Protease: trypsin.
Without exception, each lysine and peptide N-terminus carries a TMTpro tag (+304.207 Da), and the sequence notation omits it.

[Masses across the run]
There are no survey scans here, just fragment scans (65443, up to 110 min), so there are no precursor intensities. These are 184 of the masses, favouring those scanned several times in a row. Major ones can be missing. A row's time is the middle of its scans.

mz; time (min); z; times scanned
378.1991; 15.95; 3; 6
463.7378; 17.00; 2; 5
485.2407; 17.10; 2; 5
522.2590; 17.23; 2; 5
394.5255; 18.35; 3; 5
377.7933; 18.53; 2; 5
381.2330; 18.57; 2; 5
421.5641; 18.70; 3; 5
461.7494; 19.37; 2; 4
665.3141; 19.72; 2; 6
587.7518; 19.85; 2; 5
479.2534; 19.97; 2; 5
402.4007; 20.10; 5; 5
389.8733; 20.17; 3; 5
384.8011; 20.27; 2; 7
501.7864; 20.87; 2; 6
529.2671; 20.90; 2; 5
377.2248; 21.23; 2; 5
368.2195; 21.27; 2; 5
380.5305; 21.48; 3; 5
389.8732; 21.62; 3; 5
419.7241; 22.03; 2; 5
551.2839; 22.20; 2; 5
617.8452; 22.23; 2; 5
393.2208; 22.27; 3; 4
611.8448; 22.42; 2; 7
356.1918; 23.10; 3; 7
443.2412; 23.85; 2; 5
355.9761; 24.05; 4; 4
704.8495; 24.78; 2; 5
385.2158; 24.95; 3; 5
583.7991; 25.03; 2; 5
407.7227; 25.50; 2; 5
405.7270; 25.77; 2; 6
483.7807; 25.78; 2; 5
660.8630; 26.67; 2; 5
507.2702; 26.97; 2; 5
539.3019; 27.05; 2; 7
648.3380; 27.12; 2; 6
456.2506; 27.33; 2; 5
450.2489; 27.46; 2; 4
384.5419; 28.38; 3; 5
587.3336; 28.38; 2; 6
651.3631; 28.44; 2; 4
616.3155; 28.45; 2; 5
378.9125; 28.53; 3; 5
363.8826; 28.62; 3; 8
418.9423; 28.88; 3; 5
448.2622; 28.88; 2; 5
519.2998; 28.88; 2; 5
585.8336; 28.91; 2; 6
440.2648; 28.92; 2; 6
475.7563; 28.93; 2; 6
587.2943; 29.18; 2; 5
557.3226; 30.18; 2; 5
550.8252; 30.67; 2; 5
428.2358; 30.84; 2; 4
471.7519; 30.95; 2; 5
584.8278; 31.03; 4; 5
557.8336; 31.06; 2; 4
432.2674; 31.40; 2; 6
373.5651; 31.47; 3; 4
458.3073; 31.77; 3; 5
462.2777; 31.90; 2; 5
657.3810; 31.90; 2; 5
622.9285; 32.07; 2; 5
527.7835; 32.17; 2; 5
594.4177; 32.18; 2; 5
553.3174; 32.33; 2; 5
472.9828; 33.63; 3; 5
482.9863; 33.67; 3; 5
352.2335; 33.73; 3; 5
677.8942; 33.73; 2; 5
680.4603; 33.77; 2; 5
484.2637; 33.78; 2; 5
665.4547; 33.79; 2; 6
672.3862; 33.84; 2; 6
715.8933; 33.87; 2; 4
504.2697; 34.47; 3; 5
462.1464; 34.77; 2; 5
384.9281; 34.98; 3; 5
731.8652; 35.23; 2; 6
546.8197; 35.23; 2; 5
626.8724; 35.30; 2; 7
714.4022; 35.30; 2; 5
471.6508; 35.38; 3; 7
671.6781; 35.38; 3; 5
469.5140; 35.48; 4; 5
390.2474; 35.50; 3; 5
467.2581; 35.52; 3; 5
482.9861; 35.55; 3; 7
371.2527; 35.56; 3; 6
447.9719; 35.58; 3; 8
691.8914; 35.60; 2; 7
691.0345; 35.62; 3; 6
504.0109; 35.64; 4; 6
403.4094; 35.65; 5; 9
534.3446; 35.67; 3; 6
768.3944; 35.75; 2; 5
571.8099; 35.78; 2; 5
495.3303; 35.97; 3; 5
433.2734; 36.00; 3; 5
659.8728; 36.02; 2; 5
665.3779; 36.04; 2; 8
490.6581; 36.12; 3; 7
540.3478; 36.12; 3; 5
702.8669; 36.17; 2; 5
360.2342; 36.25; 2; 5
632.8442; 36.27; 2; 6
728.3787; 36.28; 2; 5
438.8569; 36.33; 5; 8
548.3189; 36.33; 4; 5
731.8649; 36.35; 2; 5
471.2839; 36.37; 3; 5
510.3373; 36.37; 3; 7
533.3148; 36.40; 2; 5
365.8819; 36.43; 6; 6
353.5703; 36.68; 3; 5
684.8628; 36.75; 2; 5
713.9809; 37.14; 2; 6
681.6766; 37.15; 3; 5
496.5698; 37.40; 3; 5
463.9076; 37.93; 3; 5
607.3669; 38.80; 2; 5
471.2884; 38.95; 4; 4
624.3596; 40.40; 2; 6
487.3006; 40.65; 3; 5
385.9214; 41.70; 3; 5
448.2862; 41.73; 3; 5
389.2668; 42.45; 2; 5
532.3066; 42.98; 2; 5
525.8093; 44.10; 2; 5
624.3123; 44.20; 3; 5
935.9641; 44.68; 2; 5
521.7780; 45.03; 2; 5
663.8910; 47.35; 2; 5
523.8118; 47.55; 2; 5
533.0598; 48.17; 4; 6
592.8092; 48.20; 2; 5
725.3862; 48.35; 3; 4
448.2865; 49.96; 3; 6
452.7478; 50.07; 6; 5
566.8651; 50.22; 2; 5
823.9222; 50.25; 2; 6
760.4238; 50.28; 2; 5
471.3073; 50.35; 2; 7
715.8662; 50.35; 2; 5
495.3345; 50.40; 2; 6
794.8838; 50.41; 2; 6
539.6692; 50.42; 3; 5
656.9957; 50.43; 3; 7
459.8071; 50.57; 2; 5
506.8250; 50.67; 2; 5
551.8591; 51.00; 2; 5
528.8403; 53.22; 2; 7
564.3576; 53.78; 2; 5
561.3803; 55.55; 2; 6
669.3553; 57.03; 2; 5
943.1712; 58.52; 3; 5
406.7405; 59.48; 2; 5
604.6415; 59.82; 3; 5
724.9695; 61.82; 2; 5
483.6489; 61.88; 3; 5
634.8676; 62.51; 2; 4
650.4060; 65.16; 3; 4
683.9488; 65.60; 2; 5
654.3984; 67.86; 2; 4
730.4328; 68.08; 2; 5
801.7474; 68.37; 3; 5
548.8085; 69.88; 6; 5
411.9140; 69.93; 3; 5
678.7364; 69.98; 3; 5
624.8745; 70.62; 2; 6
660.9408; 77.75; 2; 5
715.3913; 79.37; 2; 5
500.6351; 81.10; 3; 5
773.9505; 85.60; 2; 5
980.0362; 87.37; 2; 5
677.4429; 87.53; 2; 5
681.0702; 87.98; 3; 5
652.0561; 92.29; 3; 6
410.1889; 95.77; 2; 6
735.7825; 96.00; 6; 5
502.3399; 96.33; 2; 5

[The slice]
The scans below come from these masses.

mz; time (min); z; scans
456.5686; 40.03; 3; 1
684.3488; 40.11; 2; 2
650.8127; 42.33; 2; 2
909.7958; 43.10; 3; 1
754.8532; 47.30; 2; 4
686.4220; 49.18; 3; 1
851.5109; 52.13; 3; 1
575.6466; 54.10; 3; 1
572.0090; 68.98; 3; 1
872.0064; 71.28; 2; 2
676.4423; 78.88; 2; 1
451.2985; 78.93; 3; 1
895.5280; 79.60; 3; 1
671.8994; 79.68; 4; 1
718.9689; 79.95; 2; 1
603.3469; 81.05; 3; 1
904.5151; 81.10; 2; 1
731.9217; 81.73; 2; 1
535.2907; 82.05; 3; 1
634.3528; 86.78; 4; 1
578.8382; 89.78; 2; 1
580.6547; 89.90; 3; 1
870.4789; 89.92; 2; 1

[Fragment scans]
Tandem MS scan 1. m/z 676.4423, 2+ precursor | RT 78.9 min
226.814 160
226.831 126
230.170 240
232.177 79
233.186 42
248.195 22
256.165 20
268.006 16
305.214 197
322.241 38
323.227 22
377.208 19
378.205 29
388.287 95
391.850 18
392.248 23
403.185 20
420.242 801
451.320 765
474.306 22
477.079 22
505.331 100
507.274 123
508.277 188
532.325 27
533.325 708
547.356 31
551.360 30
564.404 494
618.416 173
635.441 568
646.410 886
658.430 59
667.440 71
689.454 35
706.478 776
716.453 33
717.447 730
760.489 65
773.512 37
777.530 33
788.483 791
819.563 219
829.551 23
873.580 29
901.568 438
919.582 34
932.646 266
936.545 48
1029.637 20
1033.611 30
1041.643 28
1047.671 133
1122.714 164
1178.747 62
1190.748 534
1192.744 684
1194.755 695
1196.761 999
Shortlist:
- DLIAALK 0.99
Peaks accounted for: int IAA (256.165), whole tag (305.214), a1 (392.248), b1 (420.242), y1 (451.320), a2 (505.331), b2 (533.325), y2 (564.404), a3 (618.416), y3 (635.441), b3 (646.410), parent-H2O++ (667.440), y4-NH3 (689.454), y4 (706.478), b4 (717.447), a5 (760.489), b5 (788.483), y5 (819.563), b6 (901.568), y6 (932.646)

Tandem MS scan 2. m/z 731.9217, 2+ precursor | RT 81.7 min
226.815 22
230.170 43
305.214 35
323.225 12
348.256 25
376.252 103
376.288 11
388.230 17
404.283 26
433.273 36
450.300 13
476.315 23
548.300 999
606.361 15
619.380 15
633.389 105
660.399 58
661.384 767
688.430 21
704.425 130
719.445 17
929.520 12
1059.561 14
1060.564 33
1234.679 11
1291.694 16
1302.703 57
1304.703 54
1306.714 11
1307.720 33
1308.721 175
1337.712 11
Shortlist:
- VMALINEAAAR 0.90
Peaks accounted for: whole tag (305.214), a1 (376.288), y4 (388.230), b1 (404.283), b3 (606.361), b4 (719.445), y10 (1059.561)

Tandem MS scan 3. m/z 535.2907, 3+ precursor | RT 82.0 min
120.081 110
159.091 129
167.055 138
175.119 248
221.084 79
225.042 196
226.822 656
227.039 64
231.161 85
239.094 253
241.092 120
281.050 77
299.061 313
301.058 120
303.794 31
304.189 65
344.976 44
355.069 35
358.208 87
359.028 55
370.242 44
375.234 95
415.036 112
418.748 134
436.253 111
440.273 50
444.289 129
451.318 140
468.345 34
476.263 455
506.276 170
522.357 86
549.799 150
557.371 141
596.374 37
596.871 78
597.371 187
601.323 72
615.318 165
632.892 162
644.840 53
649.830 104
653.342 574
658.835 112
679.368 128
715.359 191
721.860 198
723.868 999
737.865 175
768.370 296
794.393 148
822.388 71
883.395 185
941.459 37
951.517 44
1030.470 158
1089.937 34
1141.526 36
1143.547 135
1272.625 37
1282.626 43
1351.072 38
Shortlist:
- RIFDDFMSLR 0.99
Peaks accounted for: imm(F) (120.081), y1 (175.119), b1++ (231.161), y3-NH3 (358.208), y3 (375.234), b4++ (418.748), b5++ (476.263), y4 (506.276), b6++ (549.799), b2-NH3 (557.371), b7++ (615.318), b8-H2O++ (649.830), y5 (653.342), b8++ (658.835), y6 (768.370), y7 (883.395), b5 (951.517), y8 (1030.470), y9 (1143.547)

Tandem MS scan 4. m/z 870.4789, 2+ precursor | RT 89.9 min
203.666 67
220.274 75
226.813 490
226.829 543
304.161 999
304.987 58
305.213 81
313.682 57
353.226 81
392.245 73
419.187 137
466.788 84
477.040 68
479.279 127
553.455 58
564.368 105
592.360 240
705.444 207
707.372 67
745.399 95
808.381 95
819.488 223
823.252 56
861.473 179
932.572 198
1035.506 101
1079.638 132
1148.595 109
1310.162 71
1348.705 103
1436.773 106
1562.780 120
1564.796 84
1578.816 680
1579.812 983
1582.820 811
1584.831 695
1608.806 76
Shortlist:
- SSLLNLFLEDER 0.99
Peaks accounted for: y2 (304.161), whole tag (305.213), b1 (392.245), y3 (419.187), b2 (479.279), a3 (564.368), b3 (592.360), b4 (705.444), y6 (808.381), b5 (819.488), parent-H2O++ (861.473), b6 (932.572), y8 (1035.506), b7 (1079.638), y9 (1148.595), y11 (1348.705)

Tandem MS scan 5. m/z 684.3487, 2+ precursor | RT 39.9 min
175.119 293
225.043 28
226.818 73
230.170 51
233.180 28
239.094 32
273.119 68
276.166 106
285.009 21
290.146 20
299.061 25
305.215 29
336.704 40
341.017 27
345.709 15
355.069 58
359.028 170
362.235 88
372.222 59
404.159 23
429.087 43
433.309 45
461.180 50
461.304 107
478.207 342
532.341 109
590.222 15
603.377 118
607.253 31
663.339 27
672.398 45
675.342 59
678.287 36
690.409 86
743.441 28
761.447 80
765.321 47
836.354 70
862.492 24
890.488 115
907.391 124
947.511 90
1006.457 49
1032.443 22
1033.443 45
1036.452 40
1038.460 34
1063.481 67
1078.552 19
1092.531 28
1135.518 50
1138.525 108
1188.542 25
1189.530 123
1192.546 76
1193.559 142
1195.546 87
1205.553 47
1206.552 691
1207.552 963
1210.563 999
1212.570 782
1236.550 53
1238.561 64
Shortlist:
- GVAASAEGMDR 0.99
Peaks accounted for: y1 (175.119), y2-NH3 (273.119), y2 (290.146), whole tag (305.215), b1 (362.235), y3-NH3 (404.159), a2 (433.309), y4-NH3 (461.180), b2 (461.304), y4 (478.207), b3 (532.341), y5-NH3 (590.222), b4 (603.377), y5 (607.253), b5-H2O (672.398), parent-H2O++ (675.342), y6 (678.287), b5 (690.409), b6-H2O (743.441), b6 (761.447), y7 (765.321), y8 (836.354), a7 (862.492), b7 (890.488), y9 (907.391), b8 (947.511), y10 (1006.457), b9 (1078.552)

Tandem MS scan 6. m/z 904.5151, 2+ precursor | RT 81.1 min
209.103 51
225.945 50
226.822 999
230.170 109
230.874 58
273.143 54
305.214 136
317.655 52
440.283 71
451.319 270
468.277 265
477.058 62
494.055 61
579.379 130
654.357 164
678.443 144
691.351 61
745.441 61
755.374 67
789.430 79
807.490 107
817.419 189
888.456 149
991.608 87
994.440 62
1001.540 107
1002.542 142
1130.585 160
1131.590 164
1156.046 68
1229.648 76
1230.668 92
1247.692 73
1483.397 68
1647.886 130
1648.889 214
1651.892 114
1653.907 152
Shortlist:
- YWYALEVQK 0.99
Peaks accounted for: whole tag (305.214), a1 (440.283), y1 (451.319), b1 (468.277), y2 (579.379), b2 (654.357), y3 (678.443), a3 (789.430), y4 (807.490), b3 (817.419), b4 (888.456), y6 (991.608), b5 (1001.540), b6 (1130.585), b6 isotope (1131.590), b7 (1229.648)

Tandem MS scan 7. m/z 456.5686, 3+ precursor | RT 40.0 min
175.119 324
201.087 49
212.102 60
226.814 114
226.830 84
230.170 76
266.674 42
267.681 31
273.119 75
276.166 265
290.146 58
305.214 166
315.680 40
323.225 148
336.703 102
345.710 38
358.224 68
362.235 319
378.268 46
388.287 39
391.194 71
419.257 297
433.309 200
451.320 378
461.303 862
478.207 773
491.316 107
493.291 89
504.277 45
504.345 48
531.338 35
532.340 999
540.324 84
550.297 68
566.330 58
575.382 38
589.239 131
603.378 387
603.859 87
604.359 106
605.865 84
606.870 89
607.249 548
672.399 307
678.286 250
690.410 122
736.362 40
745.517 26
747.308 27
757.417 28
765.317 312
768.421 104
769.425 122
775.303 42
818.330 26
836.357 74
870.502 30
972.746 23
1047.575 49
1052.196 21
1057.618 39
Same neutral mass as scan 5, at another charge and at about the same time. The peaks in common include scan 5's b5, y1, y2, y4, y5, y6, y7 and y8.
Shortlist:
- GVAASAEGMDR 0.99
Peaks accounted for: y1 (175.119), int AE (201.087), y2-NH3 (273.119), y2 (290.146), whole tag (305.214), b1 (362.235), a2 (433.309), b2 (461.303), y4 (478.207), a3 (504.345), b3 (532.340), a4 (575.382), y5-H2O (589.239), b4 (603.378), y5 (607.249), b5-H2O (672.399), y6 (678.286), b5 (690.410), y7-H2O (747.308), y7 (765.317), y8 (836.357)

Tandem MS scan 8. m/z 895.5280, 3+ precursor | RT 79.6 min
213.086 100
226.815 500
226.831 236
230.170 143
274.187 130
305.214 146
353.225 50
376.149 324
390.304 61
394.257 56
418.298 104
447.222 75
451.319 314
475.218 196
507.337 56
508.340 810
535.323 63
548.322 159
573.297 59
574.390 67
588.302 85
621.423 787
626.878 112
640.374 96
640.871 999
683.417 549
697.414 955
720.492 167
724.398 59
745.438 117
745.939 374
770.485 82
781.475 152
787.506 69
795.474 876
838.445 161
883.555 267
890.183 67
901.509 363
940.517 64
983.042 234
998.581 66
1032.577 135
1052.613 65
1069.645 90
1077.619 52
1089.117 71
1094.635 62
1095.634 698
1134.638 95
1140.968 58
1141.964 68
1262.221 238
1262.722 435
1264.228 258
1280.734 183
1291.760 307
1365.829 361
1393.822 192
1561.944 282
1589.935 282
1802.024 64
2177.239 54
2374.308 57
Shortlist:
- LGVGRPANPNIPVPDYVLGK 0.99
Peaks accounted for: int PD (213.086), whole tag (305.214), int PDY (376.149), a1 (390.304), b5++ (394.257), b1 (418.298), y1 (451.319), int VPDY (475.218), y2 (508.340), b8++ (535.323), y7++ (548.322), b3 (574.390), int PDYVL (588.302), y3 (621.423), b10++ (640.871), b11++ (697.414), y4 (720.492), b12++ (745.939), b5-NH3 (770.485), b5 (787.506), b13++ (795.474), y5 (883.555), b15++ (901.509), b16++ (983.042), y6 (998.581), b17++ (1032.577), b8-NH3 (1052.613), b8 (1069.645), y7-H2O (1077.619), b18++ (1089.117), y7 (1095.634), b10-H2O (1262.722), b10 (1280.734), y9 (1291.760), a11 (1365.829), b11 (1393.822), a13 (1561.944), b13 (1589.935), b15 (1802.024), b18 (2177.239)

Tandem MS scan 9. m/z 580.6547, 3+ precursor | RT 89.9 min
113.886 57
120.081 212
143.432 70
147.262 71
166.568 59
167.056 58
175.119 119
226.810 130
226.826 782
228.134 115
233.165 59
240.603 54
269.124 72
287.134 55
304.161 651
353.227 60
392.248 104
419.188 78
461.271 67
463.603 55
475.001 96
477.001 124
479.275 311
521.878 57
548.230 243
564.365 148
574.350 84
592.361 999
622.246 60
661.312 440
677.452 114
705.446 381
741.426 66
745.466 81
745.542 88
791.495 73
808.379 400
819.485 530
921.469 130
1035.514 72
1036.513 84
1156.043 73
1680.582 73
The same neutral mass as scan 4, in a different charge state and at about the same time. Recurring here: that scan's b2, b3, b4, b5, y2, y3, y6 and y8.
Shortlist:
- SSLLNLFLEDER 0.99
Peaks accounted for: imm(F) (120.081), y1 (175.119), int LN (228.134), y2-NH3 (287.134), y2 (304.161), b1 (392.248), y3 (419.188), b2-H2O (461.271), b2 (479.275), y4 (548.230), a3 (564.365), b3-H2O (574.350), b3 (592.361), y5 (661.312), a4 (677.452), b4 (705.446), a5 (791.495), y6 (808.379), b5 (819.485), y7 (921.469), y8 (1035.514), y8 isotope (1036.513)

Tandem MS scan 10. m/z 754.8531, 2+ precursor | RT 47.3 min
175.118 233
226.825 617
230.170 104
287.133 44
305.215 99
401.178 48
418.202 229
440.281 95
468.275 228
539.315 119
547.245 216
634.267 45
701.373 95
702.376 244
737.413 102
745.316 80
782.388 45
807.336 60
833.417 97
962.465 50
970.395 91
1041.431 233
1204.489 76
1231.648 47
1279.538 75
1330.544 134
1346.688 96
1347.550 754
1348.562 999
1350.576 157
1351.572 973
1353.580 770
Shortlist:
- YAYMEENER 0.99
Peaks accounted for: y1 (175.118), y2-NH3 (287.133), whole tag (305.215), y3-NH3 (401.178), y3 (418.202), a1 (440.281), b1 (468.275), b2 (539.315), y4 (547.245), b3 (702.376), y6 (807.336), b4 (833.417), b5 (962.465), y7 (970.395), y8 (1041.431)

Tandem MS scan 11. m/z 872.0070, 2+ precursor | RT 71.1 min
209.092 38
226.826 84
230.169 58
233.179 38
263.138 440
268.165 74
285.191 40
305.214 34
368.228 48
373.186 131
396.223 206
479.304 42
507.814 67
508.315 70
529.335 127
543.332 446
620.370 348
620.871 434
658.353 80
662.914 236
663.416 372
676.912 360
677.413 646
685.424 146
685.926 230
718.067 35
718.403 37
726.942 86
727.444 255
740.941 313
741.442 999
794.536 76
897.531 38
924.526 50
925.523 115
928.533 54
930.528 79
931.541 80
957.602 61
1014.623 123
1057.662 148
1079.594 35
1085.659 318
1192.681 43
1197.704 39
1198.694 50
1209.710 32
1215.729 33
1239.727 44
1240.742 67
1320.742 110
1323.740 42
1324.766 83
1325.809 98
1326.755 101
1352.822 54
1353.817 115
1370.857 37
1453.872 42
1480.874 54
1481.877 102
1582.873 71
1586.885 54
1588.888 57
Shortlist:
- GKYGAPGLQPF 0.99
Peaks accounted for: y2 (263.138), int PGL (268.165), whole tag (305.214), y3-H2O (373.186), int PGLQ (396.223), b5++ (543.332), b7++ (620.370), b7++ isotope (620.871), y6 (658.353), b8++ (676.912), b9++ (740.941), b2 (794.536), b3 (957.602), b4 (1014.623), a5 (1057.662), b5 (1085.659), b7 (1239.727), b8 (1352.822), b9 (1480.874)

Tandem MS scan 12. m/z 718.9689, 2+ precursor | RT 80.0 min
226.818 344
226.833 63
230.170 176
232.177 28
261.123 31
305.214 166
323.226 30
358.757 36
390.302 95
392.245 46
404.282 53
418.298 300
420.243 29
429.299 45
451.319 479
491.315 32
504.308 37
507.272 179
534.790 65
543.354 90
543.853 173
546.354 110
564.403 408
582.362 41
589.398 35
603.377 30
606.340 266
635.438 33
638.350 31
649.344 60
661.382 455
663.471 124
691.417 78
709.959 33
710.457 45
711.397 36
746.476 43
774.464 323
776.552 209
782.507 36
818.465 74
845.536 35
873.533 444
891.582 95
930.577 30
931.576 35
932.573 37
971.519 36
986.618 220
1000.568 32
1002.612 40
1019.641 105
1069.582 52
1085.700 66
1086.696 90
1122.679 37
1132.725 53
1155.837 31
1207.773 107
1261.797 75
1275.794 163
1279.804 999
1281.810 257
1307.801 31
Shortlist:
- LQDLVLK 0.99
Peaks accounted for: whole tag (305.214), a1 (390.302), b1 (418.298), y1 (451.319), b2 (546.354), y2 (564.403), b3 (661.382), y3 (663.471), parent-H2O++ (709.959), parent-NH3++ (710.457), a4 (746.476), b4 (774.464), y4 (776.552), a5 (845.536), b5 (873.533), y5 (891.582), b6 (986.618), y6-NH3 (1002.612), y6 (1019.641)
Likely also present: RGLILIDPPYEMK (3+), giving y2 (582.362), y3 (711.397), y5 (971.519), b7 (1085.700), b9 (1279.804)

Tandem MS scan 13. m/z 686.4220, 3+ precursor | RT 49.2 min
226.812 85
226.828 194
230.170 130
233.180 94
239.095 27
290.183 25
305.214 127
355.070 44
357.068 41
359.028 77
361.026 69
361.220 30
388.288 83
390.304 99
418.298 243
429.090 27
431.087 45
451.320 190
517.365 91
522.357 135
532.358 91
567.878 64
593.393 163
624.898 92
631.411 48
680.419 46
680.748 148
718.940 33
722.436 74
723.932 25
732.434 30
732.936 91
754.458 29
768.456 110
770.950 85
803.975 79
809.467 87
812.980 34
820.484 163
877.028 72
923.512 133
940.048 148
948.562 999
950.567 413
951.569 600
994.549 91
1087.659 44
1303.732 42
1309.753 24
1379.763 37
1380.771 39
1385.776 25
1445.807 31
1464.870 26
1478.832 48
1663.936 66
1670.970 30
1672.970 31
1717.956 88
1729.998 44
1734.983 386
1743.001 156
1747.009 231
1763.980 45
Shortlist:
- IVNKANSEAAK 0.99
Peaks accounted for: whole tag (305.214), a1 (390.304), b1 (418.298), y1 (451.320), b2 (517.365), y2 (522.357), b4++ (532.358), b5++ (567.878), y3 (593.393), b6++ (624.898), b3 (631.411), parent-H2O+++ (680.419), parent-NH3+++ (680.748), y4 (722.436), b8-H2O++ (723.932), int NKAN (732.434), b8++ (732.936), b9++ (768.456), y9++ (770.950), b10++ (803.975), y5 (809.467), y10++ (820.484), y6 (923.512), y7 (994.549), b8 (1464.870)

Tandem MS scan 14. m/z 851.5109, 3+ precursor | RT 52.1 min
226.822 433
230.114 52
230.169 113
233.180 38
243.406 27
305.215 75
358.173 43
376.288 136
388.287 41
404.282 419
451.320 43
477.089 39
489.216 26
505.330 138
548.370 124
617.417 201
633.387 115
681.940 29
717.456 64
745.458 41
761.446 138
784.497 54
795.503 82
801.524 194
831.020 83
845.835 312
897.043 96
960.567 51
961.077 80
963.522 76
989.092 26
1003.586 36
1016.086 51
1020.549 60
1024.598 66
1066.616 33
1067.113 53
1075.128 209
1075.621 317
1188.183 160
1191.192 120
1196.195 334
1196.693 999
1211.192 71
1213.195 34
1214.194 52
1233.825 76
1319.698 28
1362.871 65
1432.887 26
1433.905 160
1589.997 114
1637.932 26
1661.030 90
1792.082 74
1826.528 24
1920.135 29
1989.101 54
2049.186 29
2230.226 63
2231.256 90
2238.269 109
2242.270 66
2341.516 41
Shortlist:
- VTQQMAGVAEKPRPK 0.99
Peaks accounted for: int TQ (230.114), whole tag (305.215), int TQQ (358.173), a1 (376.288), b1 (404.282), y1 (451.320), b2 (505.330), y2 (548.370), y5++ (617.417), b3 (633.387), y6++ (681.940), y7++ (717.456), b4 (761.446), y4-NH3 (784.497), y9++ (795.503), y4 (801.524), y10++ (831.020), parent-NH3+++ (845.835), y12++ (960.567), y12++ isotope (961.077), b6 (963.522), y13-NH3++ (1016.086), b7 (1020.549), y13++ (1024.598), y14-NH3++ (1066.616), y14-NH3++ isotope (1067.113), y14++ (1075.128), y14++ isotope (1075.621), y5 (1233.825), b10 (1319.698), y6 (1362.871), y7 (1433.905), y9 (1589.997), y10 (1661.030), y11 (1792.082), y12 (1920.135)

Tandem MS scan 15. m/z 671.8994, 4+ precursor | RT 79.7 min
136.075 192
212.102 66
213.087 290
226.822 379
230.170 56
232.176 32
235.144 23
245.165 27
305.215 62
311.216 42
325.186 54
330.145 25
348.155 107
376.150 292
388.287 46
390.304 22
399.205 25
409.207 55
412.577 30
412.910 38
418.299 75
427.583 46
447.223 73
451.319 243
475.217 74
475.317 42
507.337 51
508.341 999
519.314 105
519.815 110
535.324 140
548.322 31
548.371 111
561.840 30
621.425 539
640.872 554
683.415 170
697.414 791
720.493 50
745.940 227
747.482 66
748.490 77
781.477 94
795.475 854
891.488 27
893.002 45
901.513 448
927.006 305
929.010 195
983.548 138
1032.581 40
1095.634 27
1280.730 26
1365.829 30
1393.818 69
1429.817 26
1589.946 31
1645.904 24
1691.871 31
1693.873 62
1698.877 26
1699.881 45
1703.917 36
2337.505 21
Same neutral mass as scan 8, at another charge and at about the same time. Recurring here: that scan's b15++, b17++, y1, y2, y3, y4, y7 and y7++.
Shortlist:
- LGVGRPANPNIPVPDYVLGK 0.99
Peaks accounted for: imm(Y) (136.075), int NP (212.102), int PD (213.087), whole tag (305.215), y3++ (311.216), int PNI (325.186), int PDY (376.150), a1 (390.304), int PVPD (409.207), b1 (418.299), y1 (451.319), int VPDY (475.217), b2 (475.317), y2 (508.341), b8++ (535.324), y7++ (548.322), y3 (621.425), b10++ (640.872), b11++ (697.414), y4 (720.493), b12++ (745.940), b13++ (795.475), b15-NH3++ (893.002), b15++ (901.513), b17++ (1032.581), y7 (1095.634), b10 (1280.730), a11 (1365.829), b11 (1393.818), b13 (1589.946)

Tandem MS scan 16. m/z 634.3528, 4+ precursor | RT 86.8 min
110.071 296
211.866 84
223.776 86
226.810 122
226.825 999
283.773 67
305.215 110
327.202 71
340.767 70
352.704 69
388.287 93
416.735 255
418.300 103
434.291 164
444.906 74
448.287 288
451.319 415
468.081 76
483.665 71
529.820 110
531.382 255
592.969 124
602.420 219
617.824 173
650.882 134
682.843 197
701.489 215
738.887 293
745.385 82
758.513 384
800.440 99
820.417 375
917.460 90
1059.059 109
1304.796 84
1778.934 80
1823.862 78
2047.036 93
Shortlist:
- LLAVGHYLESTVDIAESTRR 0.90
Peaks accounted for: imm(H) (110.071), whole tag (305.215), y7++ (416.735), b1 (418.300), b6++ (448.287), b7++ (529.820), b2 (531.382), y15+++ (592.969), b3 (602.420), y11++ (617.824), b9++ (650.882), b4 (701.489), y13++ (738.887), b5 (758.513), y14++ (820.417), y16++ (917.460), y19++ (1059.059)

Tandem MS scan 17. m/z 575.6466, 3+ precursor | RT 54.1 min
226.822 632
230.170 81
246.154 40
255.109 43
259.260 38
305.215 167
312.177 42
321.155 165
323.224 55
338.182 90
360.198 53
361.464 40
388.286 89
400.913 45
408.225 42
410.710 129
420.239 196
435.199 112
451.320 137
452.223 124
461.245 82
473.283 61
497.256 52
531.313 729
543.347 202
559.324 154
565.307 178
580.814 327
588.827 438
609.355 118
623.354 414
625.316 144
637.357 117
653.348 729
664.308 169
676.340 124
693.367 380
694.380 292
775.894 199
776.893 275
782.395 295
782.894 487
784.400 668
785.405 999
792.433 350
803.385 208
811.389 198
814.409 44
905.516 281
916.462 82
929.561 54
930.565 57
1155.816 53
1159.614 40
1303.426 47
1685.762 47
Shortlist:
- DEDRLVQLNYR 0.99
Peaks accounted for: whole tag (305.215), y2-NH3 (321.155), y2 (338.182), b4++ (410.710), b1 (420.239), y3-NH3 (435.199), y3 (452.223), y8++ (531.313), y4 (565.307), b7++ (580.814), y9++ (588.827), b8++ (637.357), y10++ (653.348), b3 (664.308), y5-NH3 (676.340), y5 (693.367), b9++ (694.380), y6 (792.433), b4-NH3 (803.385), y7 (905.516), b5-NH3 (916.462), y9-NH3 (1159.614)

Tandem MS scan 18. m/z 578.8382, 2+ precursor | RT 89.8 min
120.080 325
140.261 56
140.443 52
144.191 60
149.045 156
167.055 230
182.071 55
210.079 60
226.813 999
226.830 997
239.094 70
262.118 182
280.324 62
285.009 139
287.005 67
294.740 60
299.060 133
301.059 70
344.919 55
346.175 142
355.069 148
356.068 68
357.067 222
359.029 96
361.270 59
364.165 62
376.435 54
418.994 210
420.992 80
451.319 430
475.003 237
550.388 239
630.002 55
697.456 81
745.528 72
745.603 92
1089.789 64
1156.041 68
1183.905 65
Shortlist: no reliable match

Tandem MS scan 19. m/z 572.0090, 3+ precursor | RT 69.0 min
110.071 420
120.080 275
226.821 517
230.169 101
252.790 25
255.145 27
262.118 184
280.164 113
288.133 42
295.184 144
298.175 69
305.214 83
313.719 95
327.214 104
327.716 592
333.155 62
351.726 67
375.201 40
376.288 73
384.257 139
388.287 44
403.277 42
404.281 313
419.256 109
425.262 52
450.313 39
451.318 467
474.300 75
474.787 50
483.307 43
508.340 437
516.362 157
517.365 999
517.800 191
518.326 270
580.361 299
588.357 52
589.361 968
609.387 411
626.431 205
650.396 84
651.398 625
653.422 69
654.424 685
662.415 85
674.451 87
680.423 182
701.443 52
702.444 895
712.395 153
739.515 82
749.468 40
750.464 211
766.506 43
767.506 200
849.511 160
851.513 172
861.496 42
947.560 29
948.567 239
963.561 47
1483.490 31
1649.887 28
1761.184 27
Shortlist:
- NVAIFNAATGK 0.99
Peaks accounted for: imm(F) (120.080), whole tag (305.214), int FNA (333.155), int IFN (375.201), b1 (419.256), y1 (451.318), y2 (508.340), b2 (518.326), b3 (589.361), y3 (609.387), y4-H2O (662.415), a4 (674.451), y4 (680.423), b4 (702.444), b5 (849.511), b6 (963.561)

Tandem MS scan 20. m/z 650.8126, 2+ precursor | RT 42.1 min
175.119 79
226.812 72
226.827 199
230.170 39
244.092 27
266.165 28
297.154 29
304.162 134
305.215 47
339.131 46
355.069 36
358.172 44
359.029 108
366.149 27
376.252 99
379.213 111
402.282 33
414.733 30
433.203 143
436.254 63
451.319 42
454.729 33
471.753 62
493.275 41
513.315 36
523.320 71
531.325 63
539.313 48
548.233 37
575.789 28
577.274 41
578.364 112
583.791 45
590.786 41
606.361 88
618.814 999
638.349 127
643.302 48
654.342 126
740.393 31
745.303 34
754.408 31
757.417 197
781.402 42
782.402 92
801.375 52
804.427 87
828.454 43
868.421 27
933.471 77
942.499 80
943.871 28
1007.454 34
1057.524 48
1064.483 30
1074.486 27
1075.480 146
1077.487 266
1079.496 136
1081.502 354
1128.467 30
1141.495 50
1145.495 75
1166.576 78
Shortlist:
- MGIM(ox)DEER 0.90
Peaks accounted for: y1 (175.119), y2 (304.162), whole tag (305.215), y5-H2O++ (339.131), y3 (433.203), b1 (436.254), b2 (493.275), y4 (548.233), a3 (578.364), b3 (606.361), parent-CH4SO++ (618.814), y7-CH4SO (801.375), b5-CH4SO (804.427), b5 (868.421), b6-CH4SO (933.471)

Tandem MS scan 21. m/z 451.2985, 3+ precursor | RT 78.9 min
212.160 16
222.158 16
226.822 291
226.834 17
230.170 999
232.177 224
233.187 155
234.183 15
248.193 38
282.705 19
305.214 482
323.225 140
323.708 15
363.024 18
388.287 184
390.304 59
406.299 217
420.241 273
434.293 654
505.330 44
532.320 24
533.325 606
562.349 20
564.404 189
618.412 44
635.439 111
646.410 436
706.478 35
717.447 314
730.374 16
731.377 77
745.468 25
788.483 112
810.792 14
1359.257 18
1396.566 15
The same neutral mass as scan 1, in a different charge state and at about the same time. The peaks in common include that scan's b1, b2, b3, b4, b5, y2, y3 and y4.
Shortlist:
- DLIAALK 0.95
Peaks accounted for: y2++ (282.705), whole tag (305.214), b1 (420.241), y1-NH3 (434.293), a2 (505.330), b2 (533.325), y2 (564.404), a3 (618.412), y3 (635.439), b3 (646.410), y4 (706.478), b4 (717.447), b5 (788.483)

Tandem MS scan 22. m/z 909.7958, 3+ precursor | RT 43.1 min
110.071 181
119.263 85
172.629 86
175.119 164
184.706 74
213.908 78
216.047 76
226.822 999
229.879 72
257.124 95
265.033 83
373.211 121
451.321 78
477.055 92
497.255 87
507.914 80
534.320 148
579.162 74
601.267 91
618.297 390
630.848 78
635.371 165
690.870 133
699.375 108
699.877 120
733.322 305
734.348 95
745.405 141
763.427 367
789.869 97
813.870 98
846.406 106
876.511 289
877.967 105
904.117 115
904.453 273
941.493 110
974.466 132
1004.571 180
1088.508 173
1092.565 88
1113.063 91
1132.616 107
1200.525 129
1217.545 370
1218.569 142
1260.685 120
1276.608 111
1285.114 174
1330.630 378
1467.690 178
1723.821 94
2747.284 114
Shortlist:
- TQTQLQQQHLENQIN(deam)NNSQR 0.99
Peaks accounted for: imm(H) (110.071), y1 (175.119), int QQ (257.124), b2 (534.320), y5-NH3 (601.267), y5 (618.297), b3 (635.371), b9-NH3++ (690.870), b9++ (699.375), b9++ isotope (699.877), y6 (733.322), y12++ (734.348), b4 (763.427), y13-NH3++ (789.869), y7 (846.406), b5 (876.511), parent-NH3+++ (904.117), parent-NH3+++ isotope (904.453), b13++ (941.493), y8 (974.466), b6 (1004.571), y9 (1088.508), b7 (1132.616), y10-NH3 (1200.525), y10 (1217.545), b8 (1260.685), y11 (1330.630), y12 (1467.690), y14 (1723.821)

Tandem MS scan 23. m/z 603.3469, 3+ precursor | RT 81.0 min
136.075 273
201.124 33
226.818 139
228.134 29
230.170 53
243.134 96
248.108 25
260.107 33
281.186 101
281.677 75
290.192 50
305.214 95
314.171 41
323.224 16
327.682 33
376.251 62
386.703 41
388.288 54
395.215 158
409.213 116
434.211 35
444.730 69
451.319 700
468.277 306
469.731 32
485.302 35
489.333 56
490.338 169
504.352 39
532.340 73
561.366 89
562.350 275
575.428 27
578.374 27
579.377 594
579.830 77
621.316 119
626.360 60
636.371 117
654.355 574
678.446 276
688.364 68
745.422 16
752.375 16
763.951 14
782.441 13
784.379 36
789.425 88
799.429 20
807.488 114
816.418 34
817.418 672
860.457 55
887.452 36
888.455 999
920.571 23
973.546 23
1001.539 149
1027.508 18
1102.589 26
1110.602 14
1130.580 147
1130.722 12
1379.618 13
The same neutral mass as scan 6, at another charge and at about the same time. Shared peaks include that scan's b3, b4, b5, b6, y1, y2, y3 and y4.
Shortlist:
- YWYALEVQK 0.99
Peaks accounted for: imm(Y) (136.075), int VQ (228.134), int LE (243.134), y2-NH3++ (281.677), y2++ (290.192), whole tag (305.214), int ALE (314.171), y1 (451.319), b1 (468.277), y2-H2O (561.366), y2-NH3 (562.350), y2 (579.377), a2 (626.360), b2 (654.355), y3 (678.446), a3 (789.425), y4 (807.488), b3 (817.418), a4 (860.457), b4 (888.455), y5 (920.571), a5 (973.546), b5 (1001.539), a6 (1102.589), b6 (1130.580)

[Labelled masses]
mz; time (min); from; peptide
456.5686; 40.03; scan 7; GVAASAEGMDR
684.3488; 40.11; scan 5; GVAASAEGMDR
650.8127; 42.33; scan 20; MGIM(ox)DEER
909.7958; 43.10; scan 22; TQTQLQQQHLENQIN(deam)NNSQR
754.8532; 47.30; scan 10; YAYMEENER
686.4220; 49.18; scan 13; IVNKANSEAAK
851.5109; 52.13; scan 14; VTQQMAGVAEKPRPK
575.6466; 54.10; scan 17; DEDRLVQLNYR
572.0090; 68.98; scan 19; NVAIFNAATGK
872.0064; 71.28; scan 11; GKYGAPGLQPF
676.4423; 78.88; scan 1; DLIAALK
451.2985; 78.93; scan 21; DLIAALK
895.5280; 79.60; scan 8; LGVGRPANPNIPVPDYVLGK
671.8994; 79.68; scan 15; LGVGRPANPNIPVPDYVLGK
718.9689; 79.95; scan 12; LQDLVLK
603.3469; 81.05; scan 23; YWYALEVQK
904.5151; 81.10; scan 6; YWYALEVQK
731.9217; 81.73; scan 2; VMALINEAAAR
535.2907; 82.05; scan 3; RIFDDFMSLR
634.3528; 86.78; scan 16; LLAVGHYLESTVDIAESTRR
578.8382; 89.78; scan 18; unknown
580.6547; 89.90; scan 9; SSLLNLFLEDER
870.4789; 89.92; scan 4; SSLLNLFLEDER